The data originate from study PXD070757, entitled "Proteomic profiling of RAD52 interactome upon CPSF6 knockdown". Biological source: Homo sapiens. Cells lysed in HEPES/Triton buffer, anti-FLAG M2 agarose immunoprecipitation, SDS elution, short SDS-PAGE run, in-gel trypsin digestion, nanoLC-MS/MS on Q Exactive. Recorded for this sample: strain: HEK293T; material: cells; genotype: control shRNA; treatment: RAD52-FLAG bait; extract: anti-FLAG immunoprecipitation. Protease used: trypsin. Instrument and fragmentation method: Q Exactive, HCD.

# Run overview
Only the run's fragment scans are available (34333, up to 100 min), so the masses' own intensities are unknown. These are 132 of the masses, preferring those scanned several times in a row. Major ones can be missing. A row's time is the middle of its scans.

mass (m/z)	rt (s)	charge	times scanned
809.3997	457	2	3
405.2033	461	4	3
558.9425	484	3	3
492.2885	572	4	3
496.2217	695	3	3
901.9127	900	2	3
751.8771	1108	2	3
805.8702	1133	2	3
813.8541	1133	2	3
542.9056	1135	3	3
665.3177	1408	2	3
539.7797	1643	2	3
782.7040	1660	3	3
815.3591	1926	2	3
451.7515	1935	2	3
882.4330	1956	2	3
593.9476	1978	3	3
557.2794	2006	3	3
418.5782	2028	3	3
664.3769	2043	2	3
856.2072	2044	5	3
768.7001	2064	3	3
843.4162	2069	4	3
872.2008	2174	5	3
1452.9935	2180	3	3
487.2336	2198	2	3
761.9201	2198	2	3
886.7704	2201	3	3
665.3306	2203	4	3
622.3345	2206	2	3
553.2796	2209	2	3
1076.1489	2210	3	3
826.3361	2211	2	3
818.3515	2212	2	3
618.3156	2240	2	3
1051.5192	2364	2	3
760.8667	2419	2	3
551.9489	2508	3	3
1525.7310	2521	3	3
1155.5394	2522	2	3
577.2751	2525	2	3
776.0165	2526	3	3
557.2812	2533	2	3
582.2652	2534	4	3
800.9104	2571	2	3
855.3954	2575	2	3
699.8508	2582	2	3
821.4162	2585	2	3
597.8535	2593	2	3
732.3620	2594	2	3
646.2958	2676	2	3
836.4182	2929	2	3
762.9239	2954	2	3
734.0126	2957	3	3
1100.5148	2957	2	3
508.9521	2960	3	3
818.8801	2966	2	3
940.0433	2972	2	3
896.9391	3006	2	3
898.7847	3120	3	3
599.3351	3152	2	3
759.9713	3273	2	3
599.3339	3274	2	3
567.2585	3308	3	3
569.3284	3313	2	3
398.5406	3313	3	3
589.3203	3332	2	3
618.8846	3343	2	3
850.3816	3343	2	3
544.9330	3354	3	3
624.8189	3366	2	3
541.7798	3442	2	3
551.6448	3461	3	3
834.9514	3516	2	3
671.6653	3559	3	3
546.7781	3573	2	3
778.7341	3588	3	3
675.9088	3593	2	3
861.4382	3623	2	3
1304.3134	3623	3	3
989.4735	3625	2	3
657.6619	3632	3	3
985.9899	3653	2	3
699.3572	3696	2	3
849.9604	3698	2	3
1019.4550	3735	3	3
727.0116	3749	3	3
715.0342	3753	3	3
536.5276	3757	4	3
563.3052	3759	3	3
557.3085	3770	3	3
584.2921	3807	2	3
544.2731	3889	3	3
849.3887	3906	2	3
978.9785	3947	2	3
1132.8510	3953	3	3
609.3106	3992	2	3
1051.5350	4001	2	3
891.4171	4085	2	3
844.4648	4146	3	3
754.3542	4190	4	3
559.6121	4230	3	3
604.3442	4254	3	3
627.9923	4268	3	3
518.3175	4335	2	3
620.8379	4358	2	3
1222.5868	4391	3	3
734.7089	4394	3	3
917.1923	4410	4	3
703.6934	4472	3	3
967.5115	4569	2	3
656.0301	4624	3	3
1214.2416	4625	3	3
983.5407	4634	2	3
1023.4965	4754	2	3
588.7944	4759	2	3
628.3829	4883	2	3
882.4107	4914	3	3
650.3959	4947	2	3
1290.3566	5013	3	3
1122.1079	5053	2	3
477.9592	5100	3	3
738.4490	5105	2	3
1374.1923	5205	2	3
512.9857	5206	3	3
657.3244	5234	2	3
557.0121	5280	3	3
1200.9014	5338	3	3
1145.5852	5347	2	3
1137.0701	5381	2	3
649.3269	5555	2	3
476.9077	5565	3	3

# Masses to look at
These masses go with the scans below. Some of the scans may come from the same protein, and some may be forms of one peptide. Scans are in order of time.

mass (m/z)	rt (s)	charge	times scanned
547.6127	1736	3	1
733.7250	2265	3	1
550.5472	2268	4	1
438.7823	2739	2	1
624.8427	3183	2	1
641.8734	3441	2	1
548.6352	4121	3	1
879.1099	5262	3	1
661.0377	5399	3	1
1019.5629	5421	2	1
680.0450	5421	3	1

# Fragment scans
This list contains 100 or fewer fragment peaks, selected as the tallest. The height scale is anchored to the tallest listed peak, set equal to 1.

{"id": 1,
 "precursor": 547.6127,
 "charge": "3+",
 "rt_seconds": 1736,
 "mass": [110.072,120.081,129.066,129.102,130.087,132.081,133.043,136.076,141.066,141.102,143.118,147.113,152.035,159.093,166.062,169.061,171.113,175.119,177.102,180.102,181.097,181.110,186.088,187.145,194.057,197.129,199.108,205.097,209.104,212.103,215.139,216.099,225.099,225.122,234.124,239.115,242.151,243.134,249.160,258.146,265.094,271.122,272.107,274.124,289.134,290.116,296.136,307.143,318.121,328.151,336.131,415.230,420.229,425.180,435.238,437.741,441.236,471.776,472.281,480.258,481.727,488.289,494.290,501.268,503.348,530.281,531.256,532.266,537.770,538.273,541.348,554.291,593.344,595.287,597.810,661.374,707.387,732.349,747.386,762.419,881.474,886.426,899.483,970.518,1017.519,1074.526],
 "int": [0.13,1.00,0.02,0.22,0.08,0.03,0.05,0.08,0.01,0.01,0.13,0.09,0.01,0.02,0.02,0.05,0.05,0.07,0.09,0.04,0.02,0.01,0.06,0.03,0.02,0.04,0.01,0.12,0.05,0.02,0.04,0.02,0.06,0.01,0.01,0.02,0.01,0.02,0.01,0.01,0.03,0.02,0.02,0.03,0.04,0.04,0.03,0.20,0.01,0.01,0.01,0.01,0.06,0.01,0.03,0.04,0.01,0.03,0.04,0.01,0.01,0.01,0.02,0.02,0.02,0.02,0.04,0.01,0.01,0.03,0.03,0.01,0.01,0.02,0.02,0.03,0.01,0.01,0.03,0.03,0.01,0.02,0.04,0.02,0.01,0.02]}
Likeliest peptide: FGLESHAHTIQIC(cam)K
Assignment confidence: confident, 99%
Assignments:
- H immonium, 110.07
- F immonium, 120.08
- y1-H2O, 129.10
- y1-NH3, 130.09
- C(cam) immonium, 133.04
- internal-GL-CO, 143.12
- y1, 147.11
- internal-GL, 171.11
- a2, 177.10
- internal-HA-CO, 181.11
- internal-TI-CO, 187.15
- internal-TI-H2O, 197.13
- b2, 205.10
- internal-HA, 209.10
- internal-TI, 215.14
- internal-SH, 225.10
- internal-LE-H2O, 225.12
- internal-HT, 239.12
- internal-IQ, 242.15
- internal-LE, 243.13
- internal-IC(cam), 274.12
- y2-H2O, 289.13
- y2-NH3, 290.12
- internal-SHA, 296.14
- y2, 307.14
- y3, 420.23
- internal-ESHA, 425.18
- y7-H2O(2+), 441.24
- internal-HTIQ, 480.26
- b9-H2O(2+), 481.73
- y4-H2O, 530.28
- y4-NH3, 531.26
- b10-H2O(2+), 538.27
- y9(2+), 554.29
- y10(2+), 597.81
- y5, 661.37
- y13(2+), 747.39
- y6, 762.42
- y7-H2O, 881.47
- y7, 899.48
- y8, 970.52

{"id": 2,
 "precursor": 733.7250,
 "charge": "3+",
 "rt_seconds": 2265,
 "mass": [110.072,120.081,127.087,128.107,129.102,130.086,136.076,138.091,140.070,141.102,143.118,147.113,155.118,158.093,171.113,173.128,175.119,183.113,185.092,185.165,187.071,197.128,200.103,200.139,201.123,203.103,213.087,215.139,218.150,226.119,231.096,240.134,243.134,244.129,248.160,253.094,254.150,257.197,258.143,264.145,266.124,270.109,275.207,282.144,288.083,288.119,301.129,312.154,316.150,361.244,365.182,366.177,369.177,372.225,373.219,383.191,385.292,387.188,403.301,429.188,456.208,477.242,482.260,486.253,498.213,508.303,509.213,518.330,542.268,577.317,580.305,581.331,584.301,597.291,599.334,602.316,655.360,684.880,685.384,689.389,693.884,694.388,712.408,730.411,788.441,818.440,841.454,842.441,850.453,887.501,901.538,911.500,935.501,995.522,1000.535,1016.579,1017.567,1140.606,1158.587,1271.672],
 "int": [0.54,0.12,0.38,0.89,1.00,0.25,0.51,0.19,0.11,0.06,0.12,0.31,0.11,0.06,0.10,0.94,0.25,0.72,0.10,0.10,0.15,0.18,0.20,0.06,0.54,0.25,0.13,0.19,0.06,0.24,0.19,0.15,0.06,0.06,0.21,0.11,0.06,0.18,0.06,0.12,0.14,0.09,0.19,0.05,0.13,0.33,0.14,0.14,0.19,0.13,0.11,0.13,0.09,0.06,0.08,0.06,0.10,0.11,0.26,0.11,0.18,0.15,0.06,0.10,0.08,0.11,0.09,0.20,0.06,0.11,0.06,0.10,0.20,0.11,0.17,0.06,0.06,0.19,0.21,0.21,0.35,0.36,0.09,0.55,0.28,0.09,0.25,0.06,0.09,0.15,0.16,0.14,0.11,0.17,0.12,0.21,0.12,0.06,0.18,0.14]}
Likeliest peptide: VTEGLTDVILYHQPDDKKK
Assignment confidence: confident, 99%
Assignments:
- H immonium, 110.07
- y1-H2O, 129.10
- y1-NH3, 130.09
- Y immonium, 136.08
- y1, 147.11
- a2, 173.13
- b2-H2O, 183.11
- b2, 201.12
- y2-H2O, 257.20
- internal-TEG-H2O, 270.11
- y2, 275.21
- internal-TEG, 288.12
- b3-H2O, 312.15
- internal-TDV, 316.15
- b4-H2O, 369.18
- internal-DKK, 372.23
- y3-H2O, 385.29
- b4, 387.19
- y3, 403.30
- internal-YHQ, 429.19
- internal-PDDK, 456.21
- b5-H2O, 482.26
- y4, 518.33
- internal-LYHQ, 542.27
- internal-PDDKK, 584.30
- y6, 730.41
- y14(2+), 850.45
- y16(2+), 935.50
- y8, 995.52
- y9, 1158.59
- y10, 1271.67

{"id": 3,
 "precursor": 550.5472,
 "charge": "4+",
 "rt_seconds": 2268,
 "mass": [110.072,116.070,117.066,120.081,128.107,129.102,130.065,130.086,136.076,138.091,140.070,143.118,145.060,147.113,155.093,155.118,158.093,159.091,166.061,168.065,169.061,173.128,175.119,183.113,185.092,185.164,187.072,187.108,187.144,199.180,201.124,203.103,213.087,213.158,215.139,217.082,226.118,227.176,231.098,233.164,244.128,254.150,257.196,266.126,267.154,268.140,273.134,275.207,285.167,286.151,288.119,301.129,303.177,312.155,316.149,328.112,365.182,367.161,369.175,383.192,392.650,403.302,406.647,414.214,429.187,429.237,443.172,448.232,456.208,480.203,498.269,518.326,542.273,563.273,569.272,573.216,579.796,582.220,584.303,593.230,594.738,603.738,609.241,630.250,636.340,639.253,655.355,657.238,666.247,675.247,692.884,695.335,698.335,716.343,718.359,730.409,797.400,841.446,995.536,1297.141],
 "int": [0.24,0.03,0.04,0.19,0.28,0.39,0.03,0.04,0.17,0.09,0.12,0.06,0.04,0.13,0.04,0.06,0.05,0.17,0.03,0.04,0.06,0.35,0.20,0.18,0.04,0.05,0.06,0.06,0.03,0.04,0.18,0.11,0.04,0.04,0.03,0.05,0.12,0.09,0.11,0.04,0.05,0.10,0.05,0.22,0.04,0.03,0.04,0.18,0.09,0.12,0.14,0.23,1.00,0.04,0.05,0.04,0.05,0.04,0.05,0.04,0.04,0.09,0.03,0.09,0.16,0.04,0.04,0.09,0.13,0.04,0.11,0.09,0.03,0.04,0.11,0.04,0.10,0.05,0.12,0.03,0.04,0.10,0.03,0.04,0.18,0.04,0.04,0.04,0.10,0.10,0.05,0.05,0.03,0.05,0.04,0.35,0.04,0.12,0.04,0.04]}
The same neutral mass as scan 2, in a different charge state and at about the same time. The peaks in common include scan 2's b2, y1, y2, y3, y4, y6 and y8.
Likeliest peptide: VTEGLTDVILYHQPDDKKK
Assignment confidence: confident, 99%
Assignments:
- H immonium, 110.07
- y1-H2O, 129.10
- y1-NH3, 130.09
- Y immonium, 136.08
- y1, 147.11
- a2, 173.13
- b2-H2O, 183.11
- b2, 201.12
- y2-H2O, 257.20
- y2, 275.21
- internal-TEG, 288.12
- b3-H2O, 312.16
- internal-TDV, 316.15
- internal-PDD, 328.11
- b4-H2O, 369.18
- y3, 403.30
- internal-LYH, 414.21
- internal-YHQ, 429.19
- internal-LTDV, 429.24
- internal-PDDK, 456.21
- y8(2+), 498.27
- y4, 518.33
- internal-LYHQ, 542.27
- y9(2+), 579.80
- internal-PDDKK, 584.30
- y10(2+), 636.34
- y11(2+), 692.88
- b7-H2O, 698.34
- b7, 716.34
- y6, 730.41
- b8-H2O, 797.40
- y7-NH3, 841.45
- y8, 995.54

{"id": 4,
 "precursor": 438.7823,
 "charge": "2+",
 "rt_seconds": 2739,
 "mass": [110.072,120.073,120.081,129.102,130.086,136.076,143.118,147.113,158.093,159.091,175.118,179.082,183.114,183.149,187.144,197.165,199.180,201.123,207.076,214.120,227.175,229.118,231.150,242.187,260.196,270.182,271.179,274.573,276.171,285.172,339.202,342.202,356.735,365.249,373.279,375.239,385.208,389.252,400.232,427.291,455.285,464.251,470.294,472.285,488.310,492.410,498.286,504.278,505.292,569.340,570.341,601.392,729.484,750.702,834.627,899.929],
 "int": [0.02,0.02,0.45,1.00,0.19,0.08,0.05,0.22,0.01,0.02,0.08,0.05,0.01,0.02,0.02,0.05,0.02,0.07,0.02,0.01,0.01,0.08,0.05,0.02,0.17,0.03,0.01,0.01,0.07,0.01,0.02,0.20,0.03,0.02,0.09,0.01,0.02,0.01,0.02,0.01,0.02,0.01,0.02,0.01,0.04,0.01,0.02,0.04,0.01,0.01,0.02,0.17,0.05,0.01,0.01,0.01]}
Likeliest peptide: FKLDILK
Assignment confidence: confident, 99%
Assignments:
- F immonium, 120.08
- y1-H2O, 129.10
- y1-NH3, 130.09
- y1, 147.11
- internal-IL-CO, 199.18
- internal-LD-CO, 201.12
- internal-IL, 227.18
- internal-LD, 229.12
- y2-H2O, 242.19
- y2, 260.20
- b2, 276.17
- internal-LDI, 342.20
- y6-NH3(2+), 356.74
- y6(2+), 365.25
- y3, 373.28
- b3, 389.25
- internal-LDIL, 455.29
- y4-H2O, 470.29
- y4, 488.31
- b4, 504.28
- y5, 601.39
- y6, 729.48

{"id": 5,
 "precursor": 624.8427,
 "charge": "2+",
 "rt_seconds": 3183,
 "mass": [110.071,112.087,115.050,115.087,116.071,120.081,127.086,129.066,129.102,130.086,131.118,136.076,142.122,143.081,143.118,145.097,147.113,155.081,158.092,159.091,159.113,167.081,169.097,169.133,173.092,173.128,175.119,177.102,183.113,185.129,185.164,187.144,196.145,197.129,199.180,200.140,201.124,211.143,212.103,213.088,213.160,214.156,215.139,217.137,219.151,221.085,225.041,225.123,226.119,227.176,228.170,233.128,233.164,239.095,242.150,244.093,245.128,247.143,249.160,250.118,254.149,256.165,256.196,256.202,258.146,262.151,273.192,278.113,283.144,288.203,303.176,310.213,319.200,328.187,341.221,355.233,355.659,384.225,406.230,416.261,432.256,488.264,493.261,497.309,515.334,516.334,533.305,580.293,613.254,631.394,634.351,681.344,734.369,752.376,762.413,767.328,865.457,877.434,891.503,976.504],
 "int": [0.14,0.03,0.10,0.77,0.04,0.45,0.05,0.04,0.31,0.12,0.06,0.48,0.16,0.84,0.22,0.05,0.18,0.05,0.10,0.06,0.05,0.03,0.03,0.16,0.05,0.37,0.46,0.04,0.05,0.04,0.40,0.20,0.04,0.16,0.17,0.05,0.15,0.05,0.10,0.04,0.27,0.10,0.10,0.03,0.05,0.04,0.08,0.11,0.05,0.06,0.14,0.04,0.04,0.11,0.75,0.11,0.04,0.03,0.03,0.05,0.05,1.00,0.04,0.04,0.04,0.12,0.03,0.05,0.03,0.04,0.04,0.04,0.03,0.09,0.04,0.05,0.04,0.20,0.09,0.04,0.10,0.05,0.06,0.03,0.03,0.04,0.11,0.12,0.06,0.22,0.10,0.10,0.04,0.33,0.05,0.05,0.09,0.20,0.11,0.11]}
Likeliest peptide: (carb)-VIQIATSSSTAK
Assignment confidence: probable, 90%
Assignments:
- a1, 115.09
- y1-H2O, 129.10
- y1-NH3, 130.09
- b1, 143.08
- y1, 147.11
- y2-H2O, 200.14
- y2-NH3, 201.12
- a2, 228.17
- b2, 256.17
- y3, 319.20
- internal-IQI, 355.23
- b3, 384.23
- y4, 406.23
- y10-H2O(2+), 488.26
- y5, 493.26
- b4, 497.31
- y6, 580.29
- y7, 681.34
- y8-H2O, 734.37
- y8, 752.38
- y9, 865.46
- y10-NH3, 976.50

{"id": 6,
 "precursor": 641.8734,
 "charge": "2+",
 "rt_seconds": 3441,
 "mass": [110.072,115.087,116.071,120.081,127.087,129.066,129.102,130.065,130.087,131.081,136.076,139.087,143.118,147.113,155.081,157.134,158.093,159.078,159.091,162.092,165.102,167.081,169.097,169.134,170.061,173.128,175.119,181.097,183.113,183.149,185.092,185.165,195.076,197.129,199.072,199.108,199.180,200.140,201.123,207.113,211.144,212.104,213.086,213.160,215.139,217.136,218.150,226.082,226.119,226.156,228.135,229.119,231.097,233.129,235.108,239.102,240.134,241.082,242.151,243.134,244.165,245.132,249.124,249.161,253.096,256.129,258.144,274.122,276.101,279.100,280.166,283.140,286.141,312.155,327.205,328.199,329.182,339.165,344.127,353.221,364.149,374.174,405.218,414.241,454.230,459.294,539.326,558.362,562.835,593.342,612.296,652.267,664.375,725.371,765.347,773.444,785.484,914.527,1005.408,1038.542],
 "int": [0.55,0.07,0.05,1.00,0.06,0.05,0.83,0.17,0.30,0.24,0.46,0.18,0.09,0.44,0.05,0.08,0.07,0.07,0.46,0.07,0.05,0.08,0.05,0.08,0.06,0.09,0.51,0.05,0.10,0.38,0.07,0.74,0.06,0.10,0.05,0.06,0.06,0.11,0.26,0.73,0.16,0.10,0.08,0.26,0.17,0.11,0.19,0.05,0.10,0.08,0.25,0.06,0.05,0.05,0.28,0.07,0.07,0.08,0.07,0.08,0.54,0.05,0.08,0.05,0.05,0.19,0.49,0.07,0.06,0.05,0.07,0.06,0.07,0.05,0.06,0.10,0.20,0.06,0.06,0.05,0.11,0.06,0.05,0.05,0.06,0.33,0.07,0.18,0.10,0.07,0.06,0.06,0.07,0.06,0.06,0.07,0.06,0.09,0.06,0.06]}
Likeliest peptide: (cam)-TPLENLVLQAK
Assignment confidence: probable, 90%
Assignments:
- y1-H2O, 129.10
- y1-NH3, 130.09
- a1, 131.08
- y1, 147.11
- b1, 159.08
- y2-H2O, 200.14
- y2-NH3, 201.12
- y2, 218.15
- a2, 228.14
- b2, 256.13
- y3-H2O, 328.20
- y3-NH3, 329.18
- y4, 459.29
- y5, 558.36
- y10(2+), 562.84
- b5, 612.30
- b6, 725.37
- y7, 785.48
- y8, 914.53

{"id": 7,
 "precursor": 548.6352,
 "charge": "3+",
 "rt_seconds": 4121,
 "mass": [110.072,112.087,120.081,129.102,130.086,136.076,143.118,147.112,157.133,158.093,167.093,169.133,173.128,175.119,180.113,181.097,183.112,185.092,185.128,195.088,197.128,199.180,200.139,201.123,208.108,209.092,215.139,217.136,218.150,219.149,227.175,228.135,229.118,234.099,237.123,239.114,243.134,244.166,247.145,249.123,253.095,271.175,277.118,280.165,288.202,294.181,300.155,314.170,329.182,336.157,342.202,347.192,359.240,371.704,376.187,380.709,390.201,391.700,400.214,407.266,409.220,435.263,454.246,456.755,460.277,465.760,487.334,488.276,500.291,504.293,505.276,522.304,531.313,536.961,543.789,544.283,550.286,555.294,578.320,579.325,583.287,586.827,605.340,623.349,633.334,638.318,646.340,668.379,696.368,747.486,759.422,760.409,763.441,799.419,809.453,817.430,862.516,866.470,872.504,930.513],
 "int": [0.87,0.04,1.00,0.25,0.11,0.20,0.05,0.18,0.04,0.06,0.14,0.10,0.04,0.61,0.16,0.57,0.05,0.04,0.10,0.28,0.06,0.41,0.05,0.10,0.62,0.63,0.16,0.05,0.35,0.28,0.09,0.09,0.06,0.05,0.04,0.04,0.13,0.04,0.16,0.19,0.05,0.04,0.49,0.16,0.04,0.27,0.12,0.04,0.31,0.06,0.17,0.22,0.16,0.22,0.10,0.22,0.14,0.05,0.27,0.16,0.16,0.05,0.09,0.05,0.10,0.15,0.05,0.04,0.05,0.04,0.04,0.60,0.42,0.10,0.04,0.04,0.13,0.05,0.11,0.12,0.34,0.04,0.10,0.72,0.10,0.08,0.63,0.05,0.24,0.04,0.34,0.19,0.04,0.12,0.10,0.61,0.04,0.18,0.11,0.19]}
Likeliest peptide: QPVFELLGHTYAIR
Assignment confidence: confident, 99%
Assignments:
- H immonium, 110.07
- R-NH3 immonium, 112.09
- F immonium, 120.08
- Y immonium, 136.08
- internal-AI-CO, 157.13
- y1-NH3, 158.09
- internal-GH-CO, 167.09
- internal-PV-CO, 169.13
- y1, 175.12
- internal-AI, 185.13
- internal-GH, 195.09
- internal-PV, 197.13
- internal-LL-CO, 199.18
- b2-H2O, 208.11
- b2-NH3, 209.09
- internal-EL-CO, 215.14
- internal-VF-CO, 219.15
- internal-LL, 227.18
- internal-HT, 239.11
- internal-EL, 243.13
- internal-VF, 247.15
- internal-FE-CO, 249.12
- y2-NH3, 271.18
- internal-FE, 277.12
- y2, 288.20
- internal-TYA, 336.16
- y3, 359.24
- y6-H2O(2+), 371.70
- internal-VFE, 376.19
- y6(2+), 380.71
- internal-FEL, 390.20
- y7-H2O(2+), 400.21
- y7(2+), 409.22
- b4-H2O, 454.25
- y8-H2O(2+), 456.76
- y8(2+), 465.76
- y4-H2O, 504.29
- y4-NH3, 505.28
- y4, 522.30
- b5-H2O, 583.29
- y10(2+), 586.83
- y5-H2O, 605.34
- y5, 623.35
- b6-H2O, 696.37
- y6, 760.41
- y7-H2O, 799.42
- b7-H2O, 809.45
- y7, 817.43
- b8-H2O, 866.47
- y8, 930.51

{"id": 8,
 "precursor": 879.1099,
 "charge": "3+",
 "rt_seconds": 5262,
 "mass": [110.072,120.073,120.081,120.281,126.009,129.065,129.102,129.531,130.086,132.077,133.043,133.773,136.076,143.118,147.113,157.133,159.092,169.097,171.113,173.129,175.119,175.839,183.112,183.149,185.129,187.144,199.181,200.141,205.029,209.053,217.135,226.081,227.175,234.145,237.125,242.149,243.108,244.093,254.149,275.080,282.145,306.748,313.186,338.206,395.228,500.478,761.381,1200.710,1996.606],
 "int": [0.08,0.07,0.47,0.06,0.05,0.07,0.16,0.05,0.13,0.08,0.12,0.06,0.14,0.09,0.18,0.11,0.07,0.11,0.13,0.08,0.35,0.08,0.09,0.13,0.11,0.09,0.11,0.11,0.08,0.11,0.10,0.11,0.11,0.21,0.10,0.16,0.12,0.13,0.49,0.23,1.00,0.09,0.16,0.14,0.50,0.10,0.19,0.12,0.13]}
Likeliest peptide: unassigned

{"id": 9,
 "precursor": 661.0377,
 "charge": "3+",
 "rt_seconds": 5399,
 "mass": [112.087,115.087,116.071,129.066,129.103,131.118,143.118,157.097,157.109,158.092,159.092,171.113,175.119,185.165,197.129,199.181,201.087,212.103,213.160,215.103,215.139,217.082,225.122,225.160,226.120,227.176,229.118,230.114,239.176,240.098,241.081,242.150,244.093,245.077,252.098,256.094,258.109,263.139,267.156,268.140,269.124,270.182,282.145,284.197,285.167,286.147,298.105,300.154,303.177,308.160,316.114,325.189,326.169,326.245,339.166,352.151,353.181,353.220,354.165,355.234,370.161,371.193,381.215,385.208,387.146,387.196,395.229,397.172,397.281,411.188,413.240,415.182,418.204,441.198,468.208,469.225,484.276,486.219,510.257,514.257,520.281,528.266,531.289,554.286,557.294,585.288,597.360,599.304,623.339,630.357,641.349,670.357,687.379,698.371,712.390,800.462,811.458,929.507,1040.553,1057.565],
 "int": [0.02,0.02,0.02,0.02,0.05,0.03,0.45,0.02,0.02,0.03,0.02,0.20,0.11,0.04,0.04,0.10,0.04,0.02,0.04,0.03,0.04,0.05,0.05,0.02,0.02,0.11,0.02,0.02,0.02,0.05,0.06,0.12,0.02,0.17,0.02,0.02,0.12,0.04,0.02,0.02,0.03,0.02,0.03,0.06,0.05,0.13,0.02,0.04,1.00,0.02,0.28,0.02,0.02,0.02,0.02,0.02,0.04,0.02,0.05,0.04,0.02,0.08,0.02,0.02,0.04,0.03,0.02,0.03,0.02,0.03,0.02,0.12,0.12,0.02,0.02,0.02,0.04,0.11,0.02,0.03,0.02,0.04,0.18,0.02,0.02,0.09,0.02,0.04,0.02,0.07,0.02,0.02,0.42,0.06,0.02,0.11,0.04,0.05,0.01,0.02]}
Likeliest peptide: AVDEAVILLQEIGVLDQR
Assignment confidence: confident, 98%
Assignments:
- R-NH3 immonium, 112.09
- internal-GV-CO, 129.10
- a2, 143.12
- internal-GV, 157.10
- y1-H2O, 157.11
- y1-NH3, 158.09
- b2, 171.11
- y1, 175.12
- internal-VI-CO, 185.17
- internal-IL-CO, 199.18
- internal-EA, 201.09
- internal-VI, 213.16
- internal-VD, 215.10
- internal-DE-CO, 217.08
- internal-IL, 227.18
- internal-LD, 229.12
- internal-QE-CO, 230.11
- internal-QE-H2O, 240.10
- internal-LQ, 242.15
- internal-DQ, 244.09
- internal-DE, 245.08
- internal-QE, 258.11
- internal-IGV, 270.18
- internal-EAV-H2O, 282.15
- internal-AVI, 284.20
- y2-H2O, 285.17
- y2-NH3, 286.15
- internal-DEA-H2O, 298.11
- internal-EAV, 300.15
- y2, 303.18
- internal-DEA, 316.11
- internal-VIL, 326.25
- internal-LQE-H2O, 353.18
- internal-LLQ, 355.23
- internal-LQE, 371.19
- internal-GVLD, 385.21
- b4-H2O, 397.17
- internal-AVIL, 397.28
- internal-EAVI, 413.24
- b4, 415.18
- y3, 418.20
- b5-H2O, 468.21
- internal-LLQE, 484.28
- b5, 486.22
- y4-NH3, 514.26
- y9-H2O(2+), 520.28
- y4, 531.29
- a6, 557.29
- b6, 585.29
- y5, 630.36
- y6-NH3, 670.36
- y6, 687.38
- b7, 698.37
- y7, 800.46
- b8, 811.46
- y8, 929.51
- y9, 1057.57

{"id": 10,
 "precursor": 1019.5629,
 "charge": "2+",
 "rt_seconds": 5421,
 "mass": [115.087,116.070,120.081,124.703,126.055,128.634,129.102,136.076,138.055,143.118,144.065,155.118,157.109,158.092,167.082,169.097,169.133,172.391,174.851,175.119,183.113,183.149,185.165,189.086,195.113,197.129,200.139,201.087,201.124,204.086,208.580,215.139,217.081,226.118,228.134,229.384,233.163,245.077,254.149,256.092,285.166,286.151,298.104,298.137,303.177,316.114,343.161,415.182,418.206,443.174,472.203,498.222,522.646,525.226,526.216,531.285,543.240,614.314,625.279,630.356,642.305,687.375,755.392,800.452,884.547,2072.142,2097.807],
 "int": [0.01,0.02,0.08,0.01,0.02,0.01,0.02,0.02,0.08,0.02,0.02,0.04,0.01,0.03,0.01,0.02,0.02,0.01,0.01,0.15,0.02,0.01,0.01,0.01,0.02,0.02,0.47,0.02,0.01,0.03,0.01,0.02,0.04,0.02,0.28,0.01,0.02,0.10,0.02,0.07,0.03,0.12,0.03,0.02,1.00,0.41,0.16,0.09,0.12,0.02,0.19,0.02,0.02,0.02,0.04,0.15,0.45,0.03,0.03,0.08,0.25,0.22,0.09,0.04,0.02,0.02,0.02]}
Compared with scan 9, this peptide measures about 57.02 Da heavier. Recurring here: scan 9's y1, y2, y3, y4, y5 and y6. Moved by the same mass: that scan's b2 to 228.13, b4 to 472.20, b5 to 543.24, b6 to 642.31, b7 to 755.39.
Likeliest peptide: (cam)-AVDEAVILLQEIGVLDQR
Assignment confidence: likely, 75%
Assignments:
- y1-H2O, 157.11
- y1-NH3, 158.09
- y1, 175.12
- a2, 200.14
- internal-EA, 201.09
- internal-DE-CO, 217.08
- b2, 228.13
- internal-DE, 245.08
- y2-H2O, 285.17
- y2-NH3, 286.15
- internal-DEA-H2O, 298.10
- y2, 303.18
- internal-DEA, 316.11
- b3, 343.16
- internal-VDEA, 415.18
- y3, 418.21
- b4, 472.20
- b5-H2O, 525.23
- y4, 531.29
- b5, 543.24
- a6, 614.31
- y5, 630.36
- b6, 642.31
- y6, 687.38
- b7, 755.39

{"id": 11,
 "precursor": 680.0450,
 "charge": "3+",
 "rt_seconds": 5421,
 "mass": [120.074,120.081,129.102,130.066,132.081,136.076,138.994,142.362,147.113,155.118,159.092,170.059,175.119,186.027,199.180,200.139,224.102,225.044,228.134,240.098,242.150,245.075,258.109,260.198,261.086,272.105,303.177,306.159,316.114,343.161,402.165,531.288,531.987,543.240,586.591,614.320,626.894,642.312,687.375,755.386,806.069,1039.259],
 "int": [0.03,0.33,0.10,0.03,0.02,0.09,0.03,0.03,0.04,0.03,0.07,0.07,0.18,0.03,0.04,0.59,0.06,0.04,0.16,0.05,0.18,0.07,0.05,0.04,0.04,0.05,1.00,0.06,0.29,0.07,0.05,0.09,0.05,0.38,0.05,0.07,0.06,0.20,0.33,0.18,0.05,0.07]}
Against scan 9, this peptide measures about 57.02 Da heavier. Shared peaks include scan 9's y1, y2, y4 and y6. Shifted by that mass: that scan's b2 to 228.13, b5 to 543.24, b6 to 642.31, b7 to 755.39.
Likeliest peptide: (cam)-AVDEAVILLQEIGVLDQR
Assignment confidence: likely, 75%
Assignments:
- y1, 175.12
- a2, 200.14
- b2, 228.13
- internal-QE-H2O, 240.10
- internal-LQ, 242.15
- internal-DE, 245.08
- internal-QE, 258.11
- y2, 303.18
- internal-DEA, 316.11
- b3, 343.16
- y4, 531.29
- b5, 543.24
- b6, 642.31
- y6, 687.38
- b7, 755.39

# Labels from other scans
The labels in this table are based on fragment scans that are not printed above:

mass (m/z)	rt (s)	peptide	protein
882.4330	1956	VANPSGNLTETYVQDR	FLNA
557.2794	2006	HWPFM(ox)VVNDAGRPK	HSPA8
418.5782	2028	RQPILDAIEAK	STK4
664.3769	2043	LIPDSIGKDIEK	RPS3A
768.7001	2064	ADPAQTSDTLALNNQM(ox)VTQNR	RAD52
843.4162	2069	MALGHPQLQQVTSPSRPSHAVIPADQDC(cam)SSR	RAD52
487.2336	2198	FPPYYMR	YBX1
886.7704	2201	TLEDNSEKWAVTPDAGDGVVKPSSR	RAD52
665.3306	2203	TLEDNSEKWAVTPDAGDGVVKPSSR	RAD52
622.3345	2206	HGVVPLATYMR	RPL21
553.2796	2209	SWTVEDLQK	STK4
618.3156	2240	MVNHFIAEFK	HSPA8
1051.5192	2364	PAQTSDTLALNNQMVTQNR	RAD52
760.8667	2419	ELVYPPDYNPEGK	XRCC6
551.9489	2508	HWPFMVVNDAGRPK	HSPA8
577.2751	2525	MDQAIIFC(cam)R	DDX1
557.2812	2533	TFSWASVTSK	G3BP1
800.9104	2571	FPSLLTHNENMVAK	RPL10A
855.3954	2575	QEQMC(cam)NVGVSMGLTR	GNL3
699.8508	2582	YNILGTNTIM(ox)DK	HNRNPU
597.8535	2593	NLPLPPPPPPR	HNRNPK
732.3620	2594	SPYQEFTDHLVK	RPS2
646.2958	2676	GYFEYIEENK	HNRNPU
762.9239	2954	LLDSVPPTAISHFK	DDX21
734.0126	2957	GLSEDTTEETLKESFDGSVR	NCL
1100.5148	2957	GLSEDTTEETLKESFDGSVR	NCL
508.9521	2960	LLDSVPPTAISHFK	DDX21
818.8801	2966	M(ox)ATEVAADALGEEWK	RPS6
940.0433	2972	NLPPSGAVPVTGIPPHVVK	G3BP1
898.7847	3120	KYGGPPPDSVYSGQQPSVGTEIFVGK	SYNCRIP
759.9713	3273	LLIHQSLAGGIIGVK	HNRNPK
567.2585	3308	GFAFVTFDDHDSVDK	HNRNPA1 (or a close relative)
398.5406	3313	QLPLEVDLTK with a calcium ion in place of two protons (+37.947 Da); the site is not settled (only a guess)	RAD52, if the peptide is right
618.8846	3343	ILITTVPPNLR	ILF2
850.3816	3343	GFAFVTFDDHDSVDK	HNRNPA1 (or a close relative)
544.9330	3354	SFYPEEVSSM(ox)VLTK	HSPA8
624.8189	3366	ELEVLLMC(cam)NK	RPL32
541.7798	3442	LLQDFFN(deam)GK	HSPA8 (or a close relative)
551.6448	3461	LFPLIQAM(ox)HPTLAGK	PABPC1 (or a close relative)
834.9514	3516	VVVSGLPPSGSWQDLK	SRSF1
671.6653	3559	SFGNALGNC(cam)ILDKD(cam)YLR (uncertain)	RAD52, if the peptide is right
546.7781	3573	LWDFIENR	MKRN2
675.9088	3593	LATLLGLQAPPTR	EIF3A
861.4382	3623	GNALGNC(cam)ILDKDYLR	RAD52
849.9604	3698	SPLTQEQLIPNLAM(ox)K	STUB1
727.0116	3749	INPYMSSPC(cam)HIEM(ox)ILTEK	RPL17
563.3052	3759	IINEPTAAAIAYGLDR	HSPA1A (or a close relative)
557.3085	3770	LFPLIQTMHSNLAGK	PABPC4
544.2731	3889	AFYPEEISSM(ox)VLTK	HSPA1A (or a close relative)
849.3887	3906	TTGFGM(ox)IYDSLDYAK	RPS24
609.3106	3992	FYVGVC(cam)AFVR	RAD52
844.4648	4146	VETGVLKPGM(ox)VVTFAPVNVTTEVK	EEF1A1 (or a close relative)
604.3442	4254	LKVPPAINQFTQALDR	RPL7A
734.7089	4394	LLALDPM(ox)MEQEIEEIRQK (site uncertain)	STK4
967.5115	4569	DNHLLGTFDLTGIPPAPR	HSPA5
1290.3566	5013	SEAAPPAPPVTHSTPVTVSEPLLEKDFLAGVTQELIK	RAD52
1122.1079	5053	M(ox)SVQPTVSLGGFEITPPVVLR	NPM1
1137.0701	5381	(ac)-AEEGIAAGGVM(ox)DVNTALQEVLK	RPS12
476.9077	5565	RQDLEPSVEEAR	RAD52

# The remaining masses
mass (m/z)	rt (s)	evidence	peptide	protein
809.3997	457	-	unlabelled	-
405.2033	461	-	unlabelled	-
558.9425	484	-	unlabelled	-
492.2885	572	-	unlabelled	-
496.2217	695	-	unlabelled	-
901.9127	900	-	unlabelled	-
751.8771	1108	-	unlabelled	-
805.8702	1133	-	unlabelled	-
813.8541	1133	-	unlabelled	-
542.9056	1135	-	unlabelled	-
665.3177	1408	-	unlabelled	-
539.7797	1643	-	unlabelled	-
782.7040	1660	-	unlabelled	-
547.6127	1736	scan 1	FGLESHAHTIQIC(cam)K	ABCF1
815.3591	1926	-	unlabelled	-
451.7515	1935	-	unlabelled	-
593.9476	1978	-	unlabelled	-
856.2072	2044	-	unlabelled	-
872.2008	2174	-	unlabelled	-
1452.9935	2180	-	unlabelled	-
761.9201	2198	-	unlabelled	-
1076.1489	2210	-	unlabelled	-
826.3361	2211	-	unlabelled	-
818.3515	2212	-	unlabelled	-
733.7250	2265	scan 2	VTEGLTDVILYHQPDDKKK	SYNCRIP
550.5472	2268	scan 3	VTEGLTDVILYHQPDDKKK	SYNCRIP
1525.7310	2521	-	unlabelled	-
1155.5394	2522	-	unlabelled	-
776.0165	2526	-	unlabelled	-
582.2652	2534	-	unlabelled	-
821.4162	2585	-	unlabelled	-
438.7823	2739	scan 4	FKLDILK	TBC1D4
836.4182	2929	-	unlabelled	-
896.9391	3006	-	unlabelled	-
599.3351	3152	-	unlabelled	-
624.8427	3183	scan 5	(carb)-VIQIATSSSTAK	DHX30
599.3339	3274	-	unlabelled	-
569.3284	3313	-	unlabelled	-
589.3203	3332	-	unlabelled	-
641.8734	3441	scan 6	(cam)-TPLENLVLQAK	DHX30
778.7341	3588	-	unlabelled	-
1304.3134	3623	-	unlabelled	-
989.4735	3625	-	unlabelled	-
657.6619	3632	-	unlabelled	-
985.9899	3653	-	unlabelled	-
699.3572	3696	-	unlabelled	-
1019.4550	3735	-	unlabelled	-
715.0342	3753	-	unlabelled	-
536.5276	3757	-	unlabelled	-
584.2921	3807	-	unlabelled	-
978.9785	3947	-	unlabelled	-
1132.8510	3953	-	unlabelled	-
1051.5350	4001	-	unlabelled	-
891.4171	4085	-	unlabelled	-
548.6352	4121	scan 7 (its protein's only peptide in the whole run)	QPVFELLGHTYAIR	PEX7 (rests on one peptide)
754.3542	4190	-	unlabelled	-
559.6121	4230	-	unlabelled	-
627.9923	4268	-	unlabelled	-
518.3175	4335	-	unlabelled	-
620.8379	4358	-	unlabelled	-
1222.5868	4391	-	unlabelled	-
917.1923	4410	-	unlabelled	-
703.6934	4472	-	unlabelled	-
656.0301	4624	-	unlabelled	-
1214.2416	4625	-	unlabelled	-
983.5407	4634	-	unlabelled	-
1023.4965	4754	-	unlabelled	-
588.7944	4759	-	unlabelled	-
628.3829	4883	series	likely a PEG-type polymer or detergent, one of a series with steps of C2H4O	-
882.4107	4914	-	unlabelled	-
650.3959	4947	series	likely a PEG-type polymer or detergent, one of a series with steps of C2H4O	-
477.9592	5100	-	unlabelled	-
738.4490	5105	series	likely a PEG-type polymer or detergent, one of a series with steps of C2H4O	-
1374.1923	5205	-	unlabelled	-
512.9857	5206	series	likely a PEG-type polymer or detergent, one of a series with steps of C2H4O	-
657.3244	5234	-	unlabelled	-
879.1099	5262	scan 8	unlabelled	-
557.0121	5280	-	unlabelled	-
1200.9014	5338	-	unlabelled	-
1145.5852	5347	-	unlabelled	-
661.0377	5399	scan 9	AVDEAVILLQEIGVLDQR	DHX30
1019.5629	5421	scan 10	(cam)-AVDEAVILLQEIGVLDQR (uncertain)	DHX30, if the peptide is right
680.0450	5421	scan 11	(cam)-AVDEAVILLQEIGVLDQR (uncertain)	DHX30, if the peptide is right
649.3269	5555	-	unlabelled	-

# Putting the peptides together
- Scans 5, 6 and 9: 3 peptides of ATP-dependent RNA helicase DHX30 (DHX30, Q7L2E3). These scans cover residues 252-263, 814-824 and 847-864 of its 1194 residues. Scans 10 and 11 may belong here too.